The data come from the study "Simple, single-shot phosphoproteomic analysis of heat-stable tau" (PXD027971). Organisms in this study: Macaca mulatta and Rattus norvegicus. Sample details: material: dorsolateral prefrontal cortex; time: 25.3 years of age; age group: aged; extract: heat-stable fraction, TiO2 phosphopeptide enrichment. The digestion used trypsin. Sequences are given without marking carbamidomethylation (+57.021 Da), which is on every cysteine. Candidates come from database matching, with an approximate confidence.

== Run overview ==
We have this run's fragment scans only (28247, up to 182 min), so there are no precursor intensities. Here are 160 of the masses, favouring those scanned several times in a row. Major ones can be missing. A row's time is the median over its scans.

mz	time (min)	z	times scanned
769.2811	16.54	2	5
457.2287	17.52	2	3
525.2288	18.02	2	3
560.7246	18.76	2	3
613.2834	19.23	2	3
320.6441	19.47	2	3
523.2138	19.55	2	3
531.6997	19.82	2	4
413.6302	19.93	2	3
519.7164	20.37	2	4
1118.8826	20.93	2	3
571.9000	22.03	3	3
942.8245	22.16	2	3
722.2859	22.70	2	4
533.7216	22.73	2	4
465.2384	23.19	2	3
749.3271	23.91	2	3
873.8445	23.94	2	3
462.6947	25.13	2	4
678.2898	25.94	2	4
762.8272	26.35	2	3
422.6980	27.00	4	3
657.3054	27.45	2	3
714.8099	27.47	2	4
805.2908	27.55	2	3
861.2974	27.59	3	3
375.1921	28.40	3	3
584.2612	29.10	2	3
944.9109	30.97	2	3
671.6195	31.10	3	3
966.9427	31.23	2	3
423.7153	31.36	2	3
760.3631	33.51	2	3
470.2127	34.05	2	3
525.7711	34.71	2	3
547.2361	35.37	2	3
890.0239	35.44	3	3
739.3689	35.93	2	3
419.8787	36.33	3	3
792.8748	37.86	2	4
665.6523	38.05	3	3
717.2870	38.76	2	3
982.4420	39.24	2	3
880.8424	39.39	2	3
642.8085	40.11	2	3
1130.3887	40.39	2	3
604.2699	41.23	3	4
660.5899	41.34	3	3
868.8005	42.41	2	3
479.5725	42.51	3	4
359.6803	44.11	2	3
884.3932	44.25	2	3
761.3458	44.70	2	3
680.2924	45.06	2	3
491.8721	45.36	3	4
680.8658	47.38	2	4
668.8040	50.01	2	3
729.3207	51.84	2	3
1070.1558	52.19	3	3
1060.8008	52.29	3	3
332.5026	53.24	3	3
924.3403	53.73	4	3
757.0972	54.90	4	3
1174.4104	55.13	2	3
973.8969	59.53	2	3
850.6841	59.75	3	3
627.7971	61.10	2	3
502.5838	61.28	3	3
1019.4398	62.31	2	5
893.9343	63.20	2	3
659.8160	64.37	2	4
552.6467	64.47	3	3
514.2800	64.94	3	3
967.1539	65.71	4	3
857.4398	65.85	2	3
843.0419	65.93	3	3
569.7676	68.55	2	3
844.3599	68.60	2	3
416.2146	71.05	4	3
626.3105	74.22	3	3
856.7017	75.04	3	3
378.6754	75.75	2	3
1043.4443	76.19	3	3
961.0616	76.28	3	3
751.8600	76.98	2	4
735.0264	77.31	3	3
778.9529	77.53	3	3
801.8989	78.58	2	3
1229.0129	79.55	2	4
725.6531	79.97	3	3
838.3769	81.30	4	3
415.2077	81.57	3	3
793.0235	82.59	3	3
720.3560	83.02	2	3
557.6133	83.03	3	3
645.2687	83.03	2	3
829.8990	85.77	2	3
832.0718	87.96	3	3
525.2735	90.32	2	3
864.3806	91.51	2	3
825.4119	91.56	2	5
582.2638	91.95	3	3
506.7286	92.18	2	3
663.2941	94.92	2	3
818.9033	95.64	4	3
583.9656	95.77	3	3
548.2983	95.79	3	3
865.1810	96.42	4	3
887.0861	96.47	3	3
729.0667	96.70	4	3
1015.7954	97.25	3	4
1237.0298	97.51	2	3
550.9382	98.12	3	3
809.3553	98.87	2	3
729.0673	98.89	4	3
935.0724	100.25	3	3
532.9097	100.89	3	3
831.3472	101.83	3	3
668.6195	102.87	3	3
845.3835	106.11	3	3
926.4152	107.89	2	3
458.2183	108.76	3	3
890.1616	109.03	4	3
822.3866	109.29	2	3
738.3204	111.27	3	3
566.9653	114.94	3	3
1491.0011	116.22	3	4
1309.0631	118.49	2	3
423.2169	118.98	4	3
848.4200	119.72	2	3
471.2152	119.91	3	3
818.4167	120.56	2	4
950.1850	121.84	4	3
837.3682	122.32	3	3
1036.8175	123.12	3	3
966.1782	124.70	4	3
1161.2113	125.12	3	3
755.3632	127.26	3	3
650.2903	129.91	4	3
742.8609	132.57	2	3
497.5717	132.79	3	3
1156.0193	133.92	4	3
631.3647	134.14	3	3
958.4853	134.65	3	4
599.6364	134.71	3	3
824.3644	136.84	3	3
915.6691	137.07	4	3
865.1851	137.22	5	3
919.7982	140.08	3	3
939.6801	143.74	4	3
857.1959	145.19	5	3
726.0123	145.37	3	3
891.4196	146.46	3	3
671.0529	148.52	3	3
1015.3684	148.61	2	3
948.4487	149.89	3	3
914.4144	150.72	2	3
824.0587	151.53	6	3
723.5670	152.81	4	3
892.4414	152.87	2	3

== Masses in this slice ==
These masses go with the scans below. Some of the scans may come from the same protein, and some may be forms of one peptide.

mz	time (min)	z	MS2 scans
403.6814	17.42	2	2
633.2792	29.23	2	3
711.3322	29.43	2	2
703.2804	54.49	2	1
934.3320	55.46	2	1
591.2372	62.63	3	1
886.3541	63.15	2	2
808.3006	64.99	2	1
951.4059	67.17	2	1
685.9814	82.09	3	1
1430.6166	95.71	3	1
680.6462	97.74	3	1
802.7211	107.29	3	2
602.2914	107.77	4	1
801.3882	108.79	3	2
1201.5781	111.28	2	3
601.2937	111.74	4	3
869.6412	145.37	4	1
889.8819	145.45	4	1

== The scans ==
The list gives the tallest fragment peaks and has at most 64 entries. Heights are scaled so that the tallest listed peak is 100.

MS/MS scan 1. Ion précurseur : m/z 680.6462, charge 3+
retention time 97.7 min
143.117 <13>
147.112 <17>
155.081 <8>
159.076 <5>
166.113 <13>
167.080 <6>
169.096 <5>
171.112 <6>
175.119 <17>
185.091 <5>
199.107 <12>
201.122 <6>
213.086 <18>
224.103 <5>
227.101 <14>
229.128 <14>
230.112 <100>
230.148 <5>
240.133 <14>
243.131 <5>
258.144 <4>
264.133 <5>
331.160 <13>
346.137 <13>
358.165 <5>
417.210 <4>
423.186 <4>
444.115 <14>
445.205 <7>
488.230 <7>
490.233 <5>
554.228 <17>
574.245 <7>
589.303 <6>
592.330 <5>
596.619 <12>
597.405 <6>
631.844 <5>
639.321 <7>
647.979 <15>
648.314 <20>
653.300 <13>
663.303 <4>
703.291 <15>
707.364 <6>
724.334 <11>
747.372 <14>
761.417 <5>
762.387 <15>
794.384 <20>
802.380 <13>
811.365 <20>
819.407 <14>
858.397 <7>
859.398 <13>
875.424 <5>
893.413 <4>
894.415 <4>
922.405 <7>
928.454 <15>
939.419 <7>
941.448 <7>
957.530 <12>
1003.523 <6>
Annotated peaks:
147.112	y1
423.186	y3
554.228	y4
653.300	y5
724.334	y6
811.365	y7
939.419	y8
171.112	b2
258.144	y2-18
490.233	y4-64
875.424	y8-64
240.133	b3-98
819.407	b8-98
1003.523	b10-98
143.117	a2
647.979	prec-98(3+)
648.314	prec-98(3+)+i
Peptide call: GIS[+79.9663]LSHQNLAQSAVMM[+15.9949]EK
Assignment confidence: 75%
Other possibilities: GISLS[+79.9663]HQNLAQSAVMM[+15.9949]EK, probability 25%
Same sequence; the site is what is uncertain.
From: CRACD like (CRACDL, A0A1D5Q703)

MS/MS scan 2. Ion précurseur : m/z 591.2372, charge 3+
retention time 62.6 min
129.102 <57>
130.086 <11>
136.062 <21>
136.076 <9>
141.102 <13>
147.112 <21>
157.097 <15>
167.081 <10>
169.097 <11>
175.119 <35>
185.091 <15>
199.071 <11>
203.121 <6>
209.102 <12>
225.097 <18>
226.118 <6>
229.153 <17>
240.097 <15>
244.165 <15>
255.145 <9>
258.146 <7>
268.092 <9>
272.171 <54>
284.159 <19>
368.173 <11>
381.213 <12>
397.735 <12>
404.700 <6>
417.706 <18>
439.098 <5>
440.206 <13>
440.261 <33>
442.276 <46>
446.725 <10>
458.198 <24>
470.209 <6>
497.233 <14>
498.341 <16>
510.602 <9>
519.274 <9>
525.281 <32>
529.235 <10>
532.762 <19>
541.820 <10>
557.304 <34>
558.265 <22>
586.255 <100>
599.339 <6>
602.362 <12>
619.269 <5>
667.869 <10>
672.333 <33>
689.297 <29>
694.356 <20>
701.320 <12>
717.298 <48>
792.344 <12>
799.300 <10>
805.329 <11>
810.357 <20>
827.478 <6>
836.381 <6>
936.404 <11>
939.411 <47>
Annotated peaks:
175.119	y1
272.171	y2
442.276	y4
557.304	y5
672.333	y6
458.198	b4
529.235	b5
586.255	b6
717.298	b7
799.300	b15(2+)
255.145	y2-17
558.265	a6
Peptide call: RGEDAGMSS[+79.9663]EDDGLPR
Assignment confidence: 55%
Other possibilities: RGEDAGMS[+79.9663]SEDDGLPR, probability 40%
Same sequence; the site is what is uncertain.
From: CRACD like (CRACDL, A0A1D5Q703)

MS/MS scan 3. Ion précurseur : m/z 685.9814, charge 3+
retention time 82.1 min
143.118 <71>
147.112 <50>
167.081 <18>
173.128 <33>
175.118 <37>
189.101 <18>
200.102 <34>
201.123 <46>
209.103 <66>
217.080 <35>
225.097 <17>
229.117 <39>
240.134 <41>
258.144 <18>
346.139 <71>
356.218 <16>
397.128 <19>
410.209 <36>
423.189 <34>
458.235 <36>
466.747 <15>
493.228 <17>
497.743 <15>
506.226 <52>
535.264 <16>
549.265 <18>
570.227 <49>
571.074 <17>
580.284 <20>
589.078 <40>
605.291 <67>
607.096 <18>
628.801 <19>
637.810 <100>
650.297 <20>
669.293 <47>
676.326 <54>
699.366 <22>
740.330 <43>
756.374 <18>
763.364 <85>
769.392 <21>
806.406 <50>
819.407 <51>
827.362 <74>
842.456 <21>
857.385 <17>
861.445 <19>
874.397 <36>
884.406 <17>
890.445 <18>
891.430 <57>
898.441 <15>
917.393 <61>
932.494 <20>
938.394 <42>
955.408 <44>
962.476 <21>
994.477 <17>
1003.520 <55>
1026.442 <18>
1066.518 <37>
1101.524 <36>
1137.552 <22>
Annotated peaks:
147.112	y1
423.189	y3
570.227	y4
669.293	y5
740.330	y6
827.362	y7
955.408	y8
1026.442	y9
917.393	b8
1101.524	b10
258.144	y2-18
506.226	y4-64
605.291	y5-64
763.364	y7-64
938.394	y8-17
240.134	b3-98
819.407	b8-98
410.209	b8-98(2+)
932.494	b9-98
466.747	b9-98(2+)
1003.520	b10-98
650.297	b12-17(2+)
143.118	a2
Peptide call: GIS[+79.9663]LSHQNLAQSAVM[+15.9949]M[+15.9949]EK
Assignment confidence: 80%
Other possibilities: GISLS[+79.9663]HQNLAQSAVM[+15.9949]M[+15.9949]EK, probability 15%
Same sequence; the site is what is uncertain.
From: CRACD like (CRACDL, A0A1D5Q703)

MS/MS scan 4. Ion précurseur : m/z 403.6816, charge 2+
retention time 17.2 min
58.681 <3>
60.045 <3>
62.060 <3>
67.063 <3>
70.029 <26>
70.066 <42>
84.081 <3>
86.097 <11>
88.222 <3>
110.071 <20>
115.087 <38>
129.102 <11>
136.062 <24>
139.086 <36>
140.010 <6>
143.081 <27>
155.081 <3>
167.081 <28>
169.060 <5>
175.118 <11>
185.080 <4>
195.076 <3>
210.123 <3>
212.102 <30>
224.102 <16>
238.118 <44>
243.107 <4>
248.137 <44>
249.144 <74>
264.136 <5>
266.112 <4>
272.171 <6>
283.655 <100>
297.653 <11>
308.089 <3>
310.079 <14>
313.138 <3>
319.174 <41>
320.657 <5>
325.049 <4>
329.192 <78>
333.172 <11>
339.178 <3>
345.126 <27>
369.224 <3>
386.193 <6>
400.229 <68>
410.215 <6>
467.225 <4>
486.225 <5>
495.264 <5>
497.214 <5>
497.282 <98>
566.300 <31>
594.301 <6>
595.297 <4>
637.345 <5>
Annotated peaks:
175.118	y1
272.171	y2
329.192	y3
400.229	y4
497.282	y5
249.144	y5(2+)
143.081	b2
310.079	b3
566.300	y6-98
283.655	y6-98(2+)
637.345	y7-98
319.174	y7-98(2+)
212.102	b3-98
115.087	a2
155.081	int(GP)
70.066	P immonium
Peptide call: AAS[+79.9663]PAGPR
Assignment confidence: 99%
Other possibilities: none
From: CRACD like (CRACDL, A0A1D5Q703)

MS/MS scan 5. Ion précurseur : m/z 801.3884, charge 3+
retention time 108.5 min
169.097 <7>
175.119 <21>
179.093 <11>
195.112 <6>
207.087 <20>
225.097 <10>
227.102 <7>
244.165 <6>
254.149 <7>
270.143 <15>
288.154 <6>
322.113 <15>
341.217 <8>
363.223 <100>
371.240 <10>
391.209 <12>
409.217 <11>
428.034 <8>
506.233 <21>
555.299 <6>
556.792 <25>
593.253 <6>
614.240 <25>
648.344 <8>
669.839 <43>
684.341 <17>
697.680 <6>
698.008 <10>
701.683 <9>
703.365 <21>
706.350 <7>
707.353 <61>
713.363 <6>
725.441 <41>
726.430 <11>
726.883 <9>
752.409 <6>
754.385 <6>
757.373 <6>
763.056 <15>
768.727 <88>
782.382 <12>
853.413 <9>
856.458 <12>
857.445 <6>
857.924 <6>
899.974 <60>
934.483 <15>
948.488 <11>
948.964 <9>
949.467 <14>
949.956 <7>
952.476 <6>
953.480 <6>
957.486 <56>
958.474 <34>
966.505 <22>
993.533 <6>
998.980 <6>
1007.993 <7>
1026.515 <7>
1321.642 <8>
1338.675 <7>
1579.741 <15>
Annotated peaks:
175.119	y1
371.240	y3
725.441	y6
363.223	y6(2+)
556.792	y10(2+)
1338.675	y12
669.839	y12(2+)
856.458	y15(2+)
899.974	y16(2+)
957.486	y17(2+)
1321.642	y12-17
948.488	y17-18(2+)
254.149	b3-98
391.209	b4-98
506.233	b5-98
706.350	b7-98
853.413	b8-98
966.505	b9-98
1579.741	b15-98
768.727	prec-98(3+)
227.102	int(PE)
614.240	int(PESGQD)
Peptide call: ALS[+79.9663]HDSIFIPESGQDPTRPVR
Assignment confidence: 99%
Other possibilities: none
From: CRACD like (CRACDL, A0A1D5Q703)

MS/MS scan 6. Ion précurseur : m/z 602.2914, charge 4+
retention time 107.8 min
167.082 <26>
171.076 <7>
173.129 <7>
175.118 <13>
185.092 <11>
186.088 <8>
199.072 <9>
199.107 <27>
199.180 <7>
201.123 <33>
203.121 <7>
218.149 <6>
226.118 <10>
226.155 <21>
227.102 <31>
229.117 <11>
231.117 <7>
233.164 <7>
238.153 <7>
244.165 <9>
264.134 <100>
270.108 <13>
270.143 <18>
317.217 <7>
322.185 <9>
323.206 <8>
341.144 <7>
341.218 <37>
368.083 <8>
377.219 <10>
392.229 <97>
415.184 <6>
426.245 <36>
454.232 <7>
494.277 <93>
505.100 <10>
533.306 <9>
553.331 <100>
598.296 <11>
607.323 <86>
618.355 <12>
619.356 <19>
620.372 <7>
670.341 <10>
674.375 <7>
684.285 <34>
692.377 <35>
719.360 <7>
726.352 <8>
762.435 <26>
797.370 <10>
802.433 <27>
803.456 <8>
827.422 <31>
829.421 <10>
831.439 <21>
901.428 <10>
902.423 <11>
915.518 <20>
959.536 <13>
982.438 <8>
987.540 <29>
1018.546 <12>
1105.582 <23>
Annotated peaks:
175.118	y1
426.245	y4
762.435	y7
987.540	y9
494.277	y9(2+)
607.323	y11(2+)
692.377	y13(2+)
368.083	b3
199.072	b2-98
270.108	b3-98
341.144	b4-98
454.232	b5-98
684.285	b7-98
797.370	b8-98
982.438	b10-98
415.184	int(ALDD)
Peptide call: S[+79.9663]EAALDDLQGLPEPQHAKPGPR
Assignment confidence: 99%
Other possibilities: none
From: CRACD like (CRACDL, A0A1D5Q703)

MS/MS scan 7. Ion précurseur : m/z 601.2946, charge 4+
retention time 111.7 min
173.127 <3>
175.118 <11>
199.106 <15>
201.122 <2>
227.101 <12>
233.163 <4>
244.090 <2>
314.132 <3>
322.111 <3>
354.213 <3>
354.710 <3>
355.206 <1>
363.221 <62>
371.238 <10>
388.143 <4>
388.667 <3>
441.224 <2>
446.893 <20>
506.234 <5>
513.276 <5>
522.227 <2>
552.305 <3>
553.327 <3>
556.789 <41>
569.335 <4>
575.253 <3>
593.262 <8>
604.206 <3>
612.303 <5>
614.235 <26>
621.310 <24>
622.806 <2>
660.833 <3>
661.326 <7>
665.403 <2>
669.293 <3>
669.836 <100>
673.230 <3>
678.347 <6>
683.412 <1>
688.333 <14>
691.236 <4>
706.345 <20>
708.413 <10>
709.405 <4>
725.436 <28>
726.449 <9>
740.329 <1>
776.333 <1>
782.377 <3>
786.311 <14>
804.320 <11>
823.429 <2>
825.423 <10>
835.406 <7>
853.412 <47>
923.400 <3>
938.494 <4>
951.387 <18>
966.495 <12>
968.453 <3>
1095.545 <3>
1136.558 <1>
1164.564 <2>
The same neutral mass as scan 5, in a different charge state, but 3 min later. The peaks in common include that scan's y1, y3, y6, y6(2+), y10(2+) and y12(2+).
Annotated peaks:
175.118	y1
371.238	y3
725.436	y6
363.221	y6(2+)
513.276	y9(2+)
556.789	y10(2+)
621.310	y11(2+)
669.836	y12(2+)
446.893	y12(3+)
604.206	b5
691.236	b6
804.320	b7
951.387	b8
354.213	y3-17
708.413	y6-17
354.710	y6-17(2+)
823.429	y7-17
1095.545	y10-17
612.303	y11-18(2+)
660.833	y12-18(2+)
661.326	y12-17(2+)
506.234	b5-98
593.262	b6-98
673.230	b6-18
706.345	b7-98
786.311	b7-18
853.412	b8-98
966.495	b9-98
923.400	a8
173.127	int(SI-28)
199.106	int(PT)
201.122	int(SI)
227.101	int(PE)
244.090	int(QD)
314.132	int(PES)
355.206	int(PTR)
388.143	int(SGQD)
614.235	int(PESGQD)
Peptide call: ALS[+79.9663]HDSIFIPESGQDPTRPVR
Assignment confidence: 98%
Other possibilities: none
From: CRACD like (CRACDL, A0A1D5Q703)

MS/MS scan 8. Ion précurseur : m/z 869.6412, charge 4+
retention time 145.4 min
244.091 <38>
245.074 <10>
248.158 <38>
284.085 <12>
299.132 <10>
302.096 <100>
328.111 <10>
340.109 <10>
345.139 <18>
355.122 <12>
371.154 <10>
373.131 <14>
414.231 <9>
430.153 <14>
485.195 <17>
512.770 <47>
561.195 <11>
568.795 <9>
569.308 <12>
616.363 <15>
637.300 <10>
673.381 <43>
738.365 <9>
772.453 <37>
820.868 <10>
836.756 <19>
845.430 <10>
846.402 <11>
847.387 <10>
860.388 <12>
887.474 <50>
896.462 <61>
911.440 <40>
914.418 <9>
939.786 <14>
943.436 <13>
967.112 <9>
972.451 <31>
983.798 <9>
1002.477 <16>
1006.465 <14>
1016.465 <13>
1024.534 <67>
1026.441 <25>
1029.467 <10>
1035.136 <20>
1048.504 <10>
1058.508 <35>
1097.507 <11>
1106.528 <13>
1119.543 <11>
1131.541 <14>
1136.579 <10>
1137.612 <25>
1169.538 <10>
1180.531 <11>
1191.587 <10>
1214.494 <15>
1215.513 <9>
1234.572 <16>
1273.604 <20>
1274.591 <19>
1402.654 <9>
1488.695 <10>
Annotated peaks:
616.363	y6
673.381	y7
772.453	y8
887.474	y9
1024.534	y10
512.770	y10(2+)
1137.612	y11
569.308	y11(2+)
896.462	y17(2+)
1106.528	y20(2+)
1191.587	y22(2+)
914.418	y25(3+)
943.436	y26(3+)
972.451	y27(3+)
1035.136	y29(3+)
302.096	b3
373.131	b4
430.153	b5
561.195	b6
284.085	b3-18
355.122	b4-18
345.139	a4
244.091	int(DAG)
245.074	int(ED)
Peptide call: GEDAGMSSEDDGLPRS[+79.9663]PPEMSLLHDVGPGTTIK
Assignment confidence: 85%
Other possibilities: none
From: CRACD like (CRACDL, A0A1D5Q703)

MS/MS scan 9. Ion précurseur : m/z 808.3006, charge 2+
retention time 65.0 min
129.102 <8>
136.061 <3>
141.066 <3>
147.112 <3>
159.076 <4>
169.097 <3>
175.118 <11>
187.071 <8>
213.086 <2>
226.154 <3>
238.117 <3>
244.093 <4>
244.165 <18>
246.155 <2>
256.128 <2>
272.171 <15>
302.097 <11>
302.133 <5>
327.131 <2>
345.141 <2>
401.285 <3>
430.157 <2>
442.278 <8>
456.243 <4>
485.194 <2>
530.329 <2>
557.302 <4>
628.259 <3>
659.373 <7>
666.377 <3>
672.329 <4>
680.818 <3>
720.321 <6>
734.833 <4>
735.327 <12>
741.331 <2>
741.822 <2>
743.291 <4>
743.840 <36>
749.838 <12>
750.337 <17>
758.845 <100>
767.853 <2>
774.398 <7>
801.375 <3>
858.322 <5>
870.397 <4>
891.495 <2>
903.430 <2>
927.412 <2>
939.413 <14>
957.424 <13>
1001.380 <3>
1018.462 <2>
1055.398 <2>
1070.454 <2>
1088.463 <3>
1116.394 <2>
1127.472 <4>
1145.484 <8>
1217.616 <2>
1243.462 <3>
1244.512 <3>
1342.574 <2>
Annotated peaks:
175.118	y1
272.171	y2
442.278	y4
557.302	y5
672.329	y6
801.375	y7
1055.398	y9
1243.462	y11
187.071	b2
302.097	b3
430.157	b5
870.397	y8-98
957.424	y9-98
1088.463	y10-98
1145.484	y11-98
159.076	a2
244.093	int(DAG)
Peptide call: GEDAGMSS[+79.9663]EDDGLPR
Assignment confidence: 65%
Other possibilities: GEDAGMS[+79.9663]SEDDGLPR, probability 35%
Same sequence; the site is what is uncertain.
From: CRACD like (CRACDL, A0A1D5Q703)

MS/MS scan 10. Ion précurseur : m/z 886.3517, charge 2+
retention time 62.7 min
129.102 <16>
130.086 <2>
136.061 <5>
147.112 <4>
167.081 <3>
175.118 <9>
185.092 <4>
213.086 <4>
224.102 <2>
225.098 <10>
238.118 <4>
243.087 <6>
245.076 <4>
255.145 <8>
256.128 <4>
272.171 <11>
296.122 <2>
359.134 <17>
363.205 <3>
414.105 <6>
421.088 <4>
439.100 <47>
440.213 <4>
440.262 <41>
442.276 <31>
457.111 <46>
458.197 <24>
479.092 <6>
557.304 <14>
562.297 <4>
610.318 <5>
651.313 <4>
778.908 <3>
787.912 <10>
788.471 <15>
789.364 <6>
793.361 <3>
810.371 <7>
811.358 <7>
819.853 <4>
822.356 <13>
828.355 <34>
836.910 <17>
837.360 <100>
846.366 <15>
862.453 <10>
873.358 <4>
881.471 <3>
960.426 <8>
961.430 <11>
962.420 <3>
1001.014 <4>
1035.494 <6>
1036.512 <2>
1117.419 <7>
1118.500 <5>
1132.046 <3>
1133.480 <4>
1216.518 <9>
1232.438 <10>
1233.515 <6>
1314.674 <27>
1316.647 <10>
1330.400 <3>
Annotated peaks:
175.118	y1
272.171	y2
442.276	y4
557.304	y5
458.197	b4
255.145	y2-17
1216.518	y12-98
1117.419	b11-98
1232.438	b12-98
837.360	prec-98(2+)
Peptide call: RGEDAGMSS[+79.9663]EDDGLPR
Assignment confidence: 45%
Other possibilities: RGEDAGMS[+79.9663]SEDDGLPR, probability 45%
Same sequence; the site is what is uncertain.
From: CRACD like (CRACDL, A0A1D5Q703)

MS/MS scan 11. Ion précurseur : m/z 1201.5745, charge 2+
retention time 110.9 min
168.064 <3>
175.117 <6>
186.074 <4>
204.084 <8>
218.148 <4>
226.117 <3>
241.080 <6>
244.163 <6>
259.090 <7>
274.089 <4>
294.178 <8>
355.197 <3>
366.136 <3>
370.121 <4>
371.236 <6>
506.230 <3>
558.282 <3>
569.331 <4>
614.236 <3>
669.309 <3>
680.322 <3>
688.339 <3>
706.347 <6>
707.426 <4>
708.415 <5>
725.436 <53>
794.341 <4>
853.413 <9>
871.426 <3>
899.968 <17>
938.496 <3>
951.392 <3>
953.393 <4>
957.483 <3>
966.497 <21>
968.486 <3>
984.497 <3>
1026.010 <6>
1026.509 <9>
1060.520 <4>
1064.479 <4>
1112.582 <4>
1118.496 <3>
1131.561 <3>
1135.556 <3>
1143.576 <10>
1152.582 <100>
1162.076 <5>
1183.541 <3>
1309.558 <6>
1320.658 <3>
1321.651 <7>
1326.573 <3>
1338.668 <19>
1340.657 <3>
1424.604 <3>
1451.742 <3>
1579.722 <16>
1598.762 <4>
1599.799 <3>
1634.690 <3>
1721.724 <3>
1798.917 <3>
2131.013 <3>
Same neutral mass as scan 5, in a different charge state, but 2 min later. Shared peaks include scan 5's y1, y3, y6, y12, y16(2+) and y17(2+).
Annotated peaks:
175.117	y1
371.236	y3
725.436	y6
1112.582	y10
1338.668	y12
1451.742	y13
1798.917	y16
899.968	y16(2+)
957.483	y17(2+)
1026.010	y18(2+)
951.392	b8
1064.479	b9
707.426	y6-18
708.415	y6-17
1320.658	y12-18
1321.651	y12-17
1060.520	y19-98(2+)
506.230	b5-98
706.347	b7-98
853.413	b8-98
966.497	b9-98
1579.722	b15-98
1152.582	prec-98(2+)
614.236	int(PESGQD)
1026.509	y18(2+)+i
Peptide call: ALS[+79.9663]HDSIFIPESGQDPTRPVR
Assignment confidence: 99%
Other possibilities: none
From: CRACD like (CRACDL, A0A1D5Q703)

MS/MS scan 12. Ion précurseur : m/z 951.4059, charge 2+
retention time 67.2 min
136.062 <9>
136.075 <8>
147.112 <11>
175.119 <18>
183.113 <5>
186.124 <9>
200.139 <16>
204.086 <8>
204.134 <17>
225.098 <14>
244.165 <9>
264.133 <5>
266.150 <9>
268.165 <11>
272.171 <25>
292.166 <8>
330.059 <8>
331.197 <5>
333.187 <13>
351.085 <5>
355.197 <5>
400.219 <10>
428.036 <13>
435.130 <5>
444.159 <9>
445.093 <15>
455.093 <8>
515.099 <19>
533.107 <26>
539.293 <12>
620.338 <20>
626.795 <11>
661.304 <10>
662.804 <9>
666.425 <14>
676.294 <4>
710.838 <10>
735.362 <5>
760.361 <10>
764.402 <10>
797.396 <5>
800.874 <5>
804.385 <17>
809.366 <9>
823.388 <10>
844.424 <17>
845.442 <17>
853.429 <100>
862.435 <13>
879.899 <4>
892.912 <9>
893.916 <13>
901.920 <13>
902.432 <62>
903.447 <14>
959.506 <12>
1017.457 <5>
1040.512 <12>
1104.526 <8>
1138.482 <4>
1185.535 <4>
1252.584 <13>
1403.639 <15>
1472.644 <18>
Annotated peaks:
175.119	y1
333.187	y3
620.338	y6
735.362	y7
1138.482	y10
804.385	y8-98
903.447	y9-98
1040.512	y10-98
1252.584	y12-98
626.795	y12-98(2+)
809.366	y15-98(2+)
268.165	b3-18
Peptide call: VSVVS[+79.9663]PDHVS[+79.9663]DSTVSAR
Assignment confidence: 90%
Other possibilities: VS[+79.9663]VVSPDHVS[+79.9663]DSTVSAR, probability 5%
Same sequence; the site is what is uncertain.
From: CRACD like (CRACDL, A0A1D5Q703)

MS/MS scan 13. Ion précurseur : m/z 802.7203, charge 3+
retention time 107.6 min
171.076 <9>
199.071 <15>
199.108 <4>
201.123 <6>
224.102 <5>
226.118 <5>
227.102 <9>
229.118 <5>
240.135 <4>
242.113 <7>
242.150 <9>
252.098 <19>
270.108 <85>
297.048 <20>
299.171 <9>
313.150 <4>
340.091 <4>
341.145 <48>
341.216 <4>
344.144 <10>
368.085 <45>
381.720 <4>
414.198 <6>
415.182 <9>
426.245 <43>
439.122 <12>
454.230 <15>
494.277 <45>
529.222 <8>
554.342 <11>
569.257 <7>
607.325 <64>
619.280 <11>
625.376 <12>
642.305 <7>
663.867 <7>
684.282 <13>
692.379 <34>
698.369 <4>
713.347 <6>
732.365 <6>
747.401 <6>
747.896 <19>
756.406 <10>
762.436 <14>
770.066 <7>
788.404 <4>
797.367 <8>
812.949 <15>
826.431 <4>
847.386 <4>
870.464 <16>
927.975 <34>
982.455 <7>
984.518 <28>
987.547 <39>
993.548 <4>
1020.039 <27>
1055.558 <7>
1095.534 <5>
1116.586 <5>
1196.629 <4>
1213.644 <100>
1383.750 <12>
The same neutral mass as scan 6, in a different charge state and at about the same time. Shared peaks include that scan's b3, y4, y7, y9, y9(2+), y11(2+) and y13(2+).
Annotated peaks:
426.245	y4
554.342	y5
625.376	y6
762.436	y7
381.720	y7(2+)
987.547	y9
494.277	y9(2+)
1116.586	y10
1213.644	y11
607.325	y11(2+)
663.867	y12(2+)
1383.750	y13
692.379	y13(2+)
756.406	y14(2+)
812.949	y15(2+)
870.464	y16(2+)
927.975	y17(2+)
984.518	y18(2+)
1020.039	y19(2+)
1055.558	y20(2+)
297.048	b2
368.085	b3
439.122	b4
747.401	y14-18(2+)
747.896	y14-17(2+)
199.071	b2-98
270.108	b3-98
341.145	b4-98
454.230	b5-98
569.257	b6-98
684.282	b7-98
797.367	b8-98
982.455	b10-98
1095.534	b11-98
340.091	a3
770.066	prec-98(3+)
199.108	int(PE-28)
201.123	int(LD-28)
226.118	int(PQ)
227.102	int(PE)
229.118	int(LD)
242.150	int(LQ)
299.171	int(LQG)
344.144	int(LDD)
414.198	int(DLQG)
415.182	int(ALDD)
Peptide call: S[+79.9663]EAALDDLQGLPEPQHAKPGPR
Assignment confidence: 99%
Other possibilities: none
From: CRACD like (CRACDL, A0A1D5Q703)

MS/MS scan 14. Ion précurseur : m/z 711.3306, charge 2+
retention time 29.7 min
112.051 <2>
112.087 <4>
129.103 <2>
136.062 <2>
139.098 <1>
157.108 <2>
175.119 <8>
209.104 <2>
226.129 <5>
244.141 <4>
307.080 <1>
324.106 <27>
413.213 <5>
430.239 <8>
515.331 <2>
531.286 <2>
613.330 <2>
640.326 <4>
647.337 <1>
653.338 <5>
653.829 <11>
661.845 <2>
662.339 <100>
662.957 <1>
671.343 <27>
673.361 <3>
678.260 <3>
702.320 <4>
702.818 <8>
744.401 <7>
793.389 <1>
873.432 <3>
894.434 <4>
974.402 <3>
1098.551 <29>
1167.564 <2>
Annotated peaks:
175.119	y1
430.239	y4
531.286	y5
673.361	y7
744.401	y8
873.432	y9
1098.551	y11
324.106	b2
678.260	b5
157.108	y1-18
413.213	y4-17
1167.564	y12-98
226.129	b2-98
307.080	b2-17
793.389	b8-98
894.434	b9-98
974.402	b9-18
662.339	prec-98(2+)
702.320	prec-18(2+)
702.818	prec-17(2+)
112.087	R-17 immonium
Peptide call: RS[+79.9663]PQEAAATPGTR
Assignment confidence: 99%
Other possibilities: none
From: CRACD like (CRACDL, A0A1D5Q703)

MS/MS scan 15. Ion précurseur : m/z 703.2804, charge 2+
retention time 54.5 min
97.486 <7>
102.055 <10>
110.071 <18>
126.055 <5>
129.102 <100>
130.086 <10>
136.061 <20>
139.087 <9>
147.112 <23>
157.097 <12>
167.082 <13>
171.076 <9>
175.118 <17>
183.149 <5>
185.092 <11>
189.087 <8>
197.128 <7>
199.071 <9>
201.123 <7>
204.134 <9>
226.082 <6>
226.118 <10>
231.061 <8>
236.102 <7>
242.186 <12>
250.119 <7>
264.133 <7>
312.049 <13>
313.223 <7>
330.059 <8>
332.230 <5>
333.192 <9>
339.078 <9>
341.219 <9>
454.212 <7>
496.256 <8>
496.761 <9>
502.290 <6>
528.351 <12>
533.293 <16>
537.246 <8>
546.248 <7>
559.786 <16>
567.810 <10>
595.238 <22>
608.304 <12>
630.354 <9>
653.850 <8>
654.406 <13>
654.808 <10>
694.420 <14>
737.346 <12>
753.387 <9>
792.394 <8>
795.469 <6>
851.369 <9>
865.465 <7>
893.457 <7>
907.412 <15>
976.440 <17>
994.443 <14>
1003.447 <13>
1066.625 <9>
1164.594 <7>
Annotated peaks:
147.112	y1
333.192	y2
608.304	y5
737.346	y6
595.238	y10(2+)
129.102	y1-18
130.086	y1-17
907.412	y8-98
454.212	y8-98(2+)
994.443	y9-98
546.248	y10-98(2+)
199.071	b2-18
102.055	a1
189.087	a2
Peptide call: ESPSS[+79.9663]TESSTWK
Assignment confidence: 75%
Other possibilities: ESPSST[+79.9663]ESSTWK, probability 15%
Same sequence; the site is what is uncertain.
From: CRACD like (CRACDL, A0A1D5Q703)

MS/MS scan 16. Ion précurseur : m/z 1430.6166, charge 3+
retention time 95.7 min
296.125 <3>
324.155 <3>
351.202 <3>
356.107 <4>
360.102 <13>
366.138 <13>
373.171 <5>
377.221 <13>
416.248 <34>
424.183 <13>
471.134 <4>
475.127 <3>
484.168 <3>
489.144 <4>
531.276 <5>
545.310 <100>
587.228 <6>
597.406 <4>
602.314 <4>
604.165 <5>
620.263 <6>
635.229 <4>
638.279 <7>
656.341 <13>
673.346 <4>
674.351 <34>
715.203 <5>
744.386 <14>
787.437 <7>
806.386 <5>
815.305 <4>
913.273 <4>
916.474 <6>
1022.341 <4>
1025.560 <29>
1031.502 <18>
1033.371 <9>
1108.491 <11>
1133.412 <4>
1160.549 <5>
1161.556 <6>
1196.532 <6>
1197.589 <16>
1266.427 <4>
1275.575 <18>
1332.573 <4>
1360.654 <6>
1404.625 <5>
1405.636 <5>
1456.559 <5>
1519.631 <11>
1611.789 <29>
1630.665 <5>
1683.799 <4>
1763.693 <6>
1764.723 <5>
Annotated peaks: -
Peptide call: unassigned

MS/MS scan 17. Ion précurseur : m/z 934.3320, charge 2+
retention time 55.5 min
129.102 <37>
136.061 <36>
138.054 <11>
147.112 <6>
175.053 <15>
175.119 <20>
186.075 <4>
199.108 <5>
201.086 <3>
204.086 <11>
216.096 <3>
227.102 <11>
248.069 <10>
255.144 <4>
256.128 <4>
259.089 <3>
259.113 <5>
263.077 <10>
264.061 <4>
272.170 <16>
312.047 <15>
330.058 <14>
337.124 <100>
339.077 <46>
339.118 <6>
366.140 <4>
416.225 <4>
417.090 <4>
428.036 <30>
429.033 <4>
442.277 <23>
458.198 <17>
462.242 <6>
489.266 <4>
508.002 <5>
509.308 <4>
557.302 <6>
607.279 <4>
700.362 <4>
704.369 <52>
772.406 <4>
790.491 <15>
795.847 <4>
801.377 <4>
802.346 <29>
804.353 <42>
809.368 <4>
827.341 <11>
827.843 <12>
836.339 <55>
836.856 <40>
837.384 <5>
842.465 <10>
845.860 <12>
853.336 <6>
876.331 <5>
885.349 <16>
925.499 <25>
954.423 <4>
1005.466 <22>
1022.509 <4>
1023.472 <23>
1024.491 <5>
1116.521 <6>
Annotated peaks:
175.119	y1
272.170	y2
442.277	y4
557.302	y5
801.377	y7
458.198	b4
255.144	y2-17
885.349	prec-98(2+)
Peptide call: RGEDAGM[+15.9949]S[+79.9663]S[+79.9663]EDDGLPR
Assignment confidence: 90%
Other possibilities: none
From: CRACD like (CRACDL, A0A1D5Q703)

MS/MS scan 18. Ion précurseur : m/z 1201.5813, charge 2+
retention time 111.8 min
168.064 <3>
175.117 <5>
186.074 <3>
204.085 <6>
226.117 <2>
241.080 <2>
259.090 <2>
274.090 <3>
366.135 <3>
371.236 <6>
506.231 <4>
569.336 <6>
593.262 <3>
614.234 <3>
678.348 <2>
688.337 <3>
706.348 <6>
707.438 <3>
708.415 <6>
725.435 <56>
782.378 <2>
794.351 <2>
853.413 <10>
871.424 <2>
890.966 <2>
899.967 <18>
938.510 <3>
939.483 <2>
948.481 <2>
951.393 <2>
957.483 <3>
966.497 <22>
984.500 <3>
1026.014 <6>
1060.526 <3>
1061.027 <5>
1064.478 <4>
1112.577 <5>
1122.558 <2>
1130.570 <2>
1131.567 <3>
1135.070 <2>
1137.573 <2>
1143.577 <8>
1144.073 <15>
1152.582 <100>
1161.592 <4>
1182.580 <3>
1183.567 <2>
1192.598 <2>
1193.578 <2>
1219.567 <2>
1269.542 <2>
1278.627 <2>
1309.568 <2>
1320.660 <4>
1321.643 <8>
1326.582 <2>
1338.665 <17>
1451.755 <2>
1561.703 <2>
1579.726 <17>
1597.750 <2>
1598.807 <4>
The same neutral mass as scan 7, in a different charge state and at about the same time. The peaks in common include that scan's b8, y1, y3 and y6.
Annotated peaks:
175.117	y1
371.236	y3
725.435	y6
1112.577	y10
1338.665	y12
1451.755	y13
1598.807	y14
899.967	y16(2+)
957.483	y17(2+)
1026.014	y18(2+)
951.393	b8
1064.478	b9
707.438	y6-18
708.415	y6-17
1320.660	y12-18
1321.643	y12-17
890.966	y16-18(2+)
948.481	y17-18(2+)
1060.526	y19-98(2+)
506.231	b5-98
593.262	b6-98
706.348	b7-98
853.413	b8-98
966.497	b9-98
1192.598	b11-98
1579.726	b15-98
1152.582	prec-98(2+)
614.234	int(PESGQD)
1061.027	y19-98(2+)+i
Peptide call: ALS[+79.9663]HDSIFIPESGQDPTRPVR
Assignment confidence: 98%
Other possibilities: none
From: CRACD like (CRACDL, A0A1D5Q703)

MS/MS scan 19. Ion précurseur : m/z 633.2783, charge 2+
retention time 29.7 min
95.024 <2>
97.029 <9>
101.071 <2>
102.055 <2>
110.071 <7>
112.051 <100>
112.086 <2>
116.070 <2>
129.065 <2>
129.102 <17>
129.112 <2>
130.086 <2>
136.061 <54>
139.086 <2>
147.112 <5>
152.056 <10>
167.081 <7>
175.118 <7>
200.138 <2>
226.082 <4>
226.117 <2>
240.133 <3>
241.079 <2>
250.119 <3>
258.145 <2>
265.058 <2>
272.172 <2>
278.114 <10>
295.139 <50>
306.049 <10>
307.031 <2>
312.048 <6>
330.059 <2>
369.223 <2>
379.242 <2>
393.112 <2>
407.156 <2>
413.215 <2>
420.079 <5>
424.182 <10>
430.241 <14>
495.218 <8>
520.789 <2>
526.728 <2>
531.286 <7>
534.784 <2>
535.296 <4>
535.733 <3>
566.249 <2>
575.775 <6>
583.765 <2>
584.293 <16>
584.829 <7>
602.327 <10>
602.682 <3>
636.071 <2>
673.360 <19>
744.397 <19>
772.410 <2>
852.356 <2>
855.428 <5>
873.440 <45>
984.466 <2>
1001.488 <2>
Compared with scan 14, the neutral mass is about 156.10 Da lighter. Recurring here: scan 14's y1, y4, y5, y7, y8 and y9.
Annotated peaks:
175.118	y1
430.241	y4
531.286	y5
602.327	y6
673.360	y7
744.397	y8
873.440	y9
1001.488	y10
265.058	b2
393.112	b3
413.215	y4-17
855.428	y9-18
984.466	y10-17
167.081	b2-98
295.139	b3-98
424.182	b4-98
495.218	b5-98
584.293	prec-98(2+)
226.117	int(PQ)
101.071	Q immonium
102.055	E immonium
112.086	R-17 immonium
129.112	R immonium
Peptide call: S[+79.9663]PQEAAATPGTR
Assignment confidence: 99%
Other possibilities: none
From: CRACD like (CRACDL, A0A1D5Q703)

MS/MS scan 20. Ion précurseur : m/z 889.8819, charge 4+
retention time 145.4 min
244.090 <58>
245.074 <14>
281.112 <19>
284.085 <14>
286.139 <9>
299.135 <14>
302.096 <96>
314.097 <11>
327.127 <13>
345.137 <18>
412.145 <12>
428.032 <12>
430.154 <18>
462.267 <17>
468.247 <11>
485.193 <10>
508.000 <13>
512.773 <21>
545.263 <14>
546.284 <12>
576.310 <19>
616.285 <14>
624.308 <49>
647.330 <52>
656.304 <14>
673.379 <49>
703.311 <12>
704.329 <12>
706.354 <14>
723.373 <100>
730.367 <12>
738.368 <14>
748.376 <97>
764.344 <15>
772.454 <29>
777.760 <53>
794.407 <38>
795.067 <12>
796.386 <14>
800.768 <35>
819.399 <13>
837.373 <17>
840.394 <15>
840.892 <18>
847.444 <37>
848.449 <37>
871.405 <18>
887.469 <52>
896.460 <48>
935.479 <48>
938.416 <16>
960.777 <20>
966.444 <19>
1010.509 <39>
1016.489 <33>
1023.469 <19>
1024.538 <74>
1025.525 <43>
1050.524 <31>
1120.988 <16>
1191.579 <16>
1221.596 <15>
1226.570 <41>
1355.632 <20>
Annotated peaks:
673.379	y7
772.454	y8
887.469	y9
1024.538	y10
512.773	y10(2+)
896.460	y17(2+)
1191.579	y22(2+)
871.405	y24(3+)
302.096	b3
430.154	b5
284.085	b3-18
412.145	b5-18
244.090	int(DAG)
286.139	int(DGL)
Peptide call: GEDAGMSS[+79.9663]EDDGLPRS[+79.9663]PPEMSLLHDVGPGTTIK at M+1
Assignment confidence: 50%
Other possibilities: GEDAGMS[+79.9663]SEDDGLPRS[+79.9663]PPEMSLLHDVGPGTTIK at M+1, probability 30%
Same sequence; the site is what is uncertain.
From: CRACD like (CRACDL, A0A1D5Q703), if the peptide is right

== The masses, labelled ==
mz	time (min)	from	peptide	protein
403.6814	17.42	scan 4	AAS[+79.9663]PAGPR	CRACDL
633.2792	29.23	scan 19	S[+79.9663]PQEAAATPGTR	CRACDL
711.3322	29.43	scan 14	RS[+79.9663]PQEAAATPGTR	CRACDL
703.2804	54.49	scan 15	ESPSS[+79.9663]TESSTWK (site uncertain)	CRACDL
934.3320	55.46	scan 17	RGEDAGM[+15.9949]S[+79.9663]S[+79.9663]EDDGLPR	CRACDL
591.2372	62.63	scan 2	RGEDAGMSS[+79.9663]EDDGLPR (site uncertain)	CRACDL
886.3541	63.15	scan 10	RGEDAGMSS[+79.9663]EDDGLPR (site uncertain)	CRACDL
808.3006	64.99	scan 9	GEDAGMSS[+79.9663]EDDGLPR (site uncertain)	CRACDL
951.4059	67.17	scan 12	VSVVS[+79.9663]PDHVS[+79.9663]DSTVSAR (site uncertain)	CRACDL
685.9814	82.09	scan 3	GIS[+79.9663]LSHQNLAQSAVM[+15.9949]M[+15.9949]EK (site uncertain)	CRACDL
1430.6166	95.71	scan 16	unknown	-
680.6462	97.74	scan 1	GIS[+79.9663]LSHQNLAQSAVMM[+15.9949]EK (site uncertain)	CRACDL
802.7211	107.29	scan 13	S[+79.9663]EAALDDLQGLPEPQHAKPGPR	CRACDL
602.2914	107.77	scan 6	S[+79.9663]EAALDDLQGLPEPQHAKPGPR	CRACDL
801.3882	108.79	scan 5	ALS[+79.9663]HDSIFIPESGQDPTRPVR	CRACDL
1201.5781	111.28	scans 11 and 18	ALS[+79.9663]HDSIFIPESGQDPTRPVR	CRACDL
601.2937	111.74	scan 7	ALS[+79.9663]HDSIFIPESGQDPTRPVR	CRACDL
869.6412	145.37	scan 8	GEDAGMSSEDDGLPRS[+79.9663]PPEMSLLHDVGPGTTIK	CRACDL
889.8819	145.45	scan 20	GEDAGMSS[+79.9663]EDDGLPRS[+79.9663]PPEMSLLHDVGPGTTIK at M+1 (uncertain)	CRACDL, if the peptide is right

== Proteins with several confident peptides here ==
- Scans 1, 2, 3, 4, 5, 6, 7, 8, 9, 10, 11, 12, 13, 14, 15, 17, 18 and 19: 11 peptides of CRACD like (CRACDL, A0A1D5Q703). These scans cover residues 72-83, 118-138, 175-225, 708-729, 743-763 and 1001-1018 of its 1055 residues. Scan 20 may belong here too.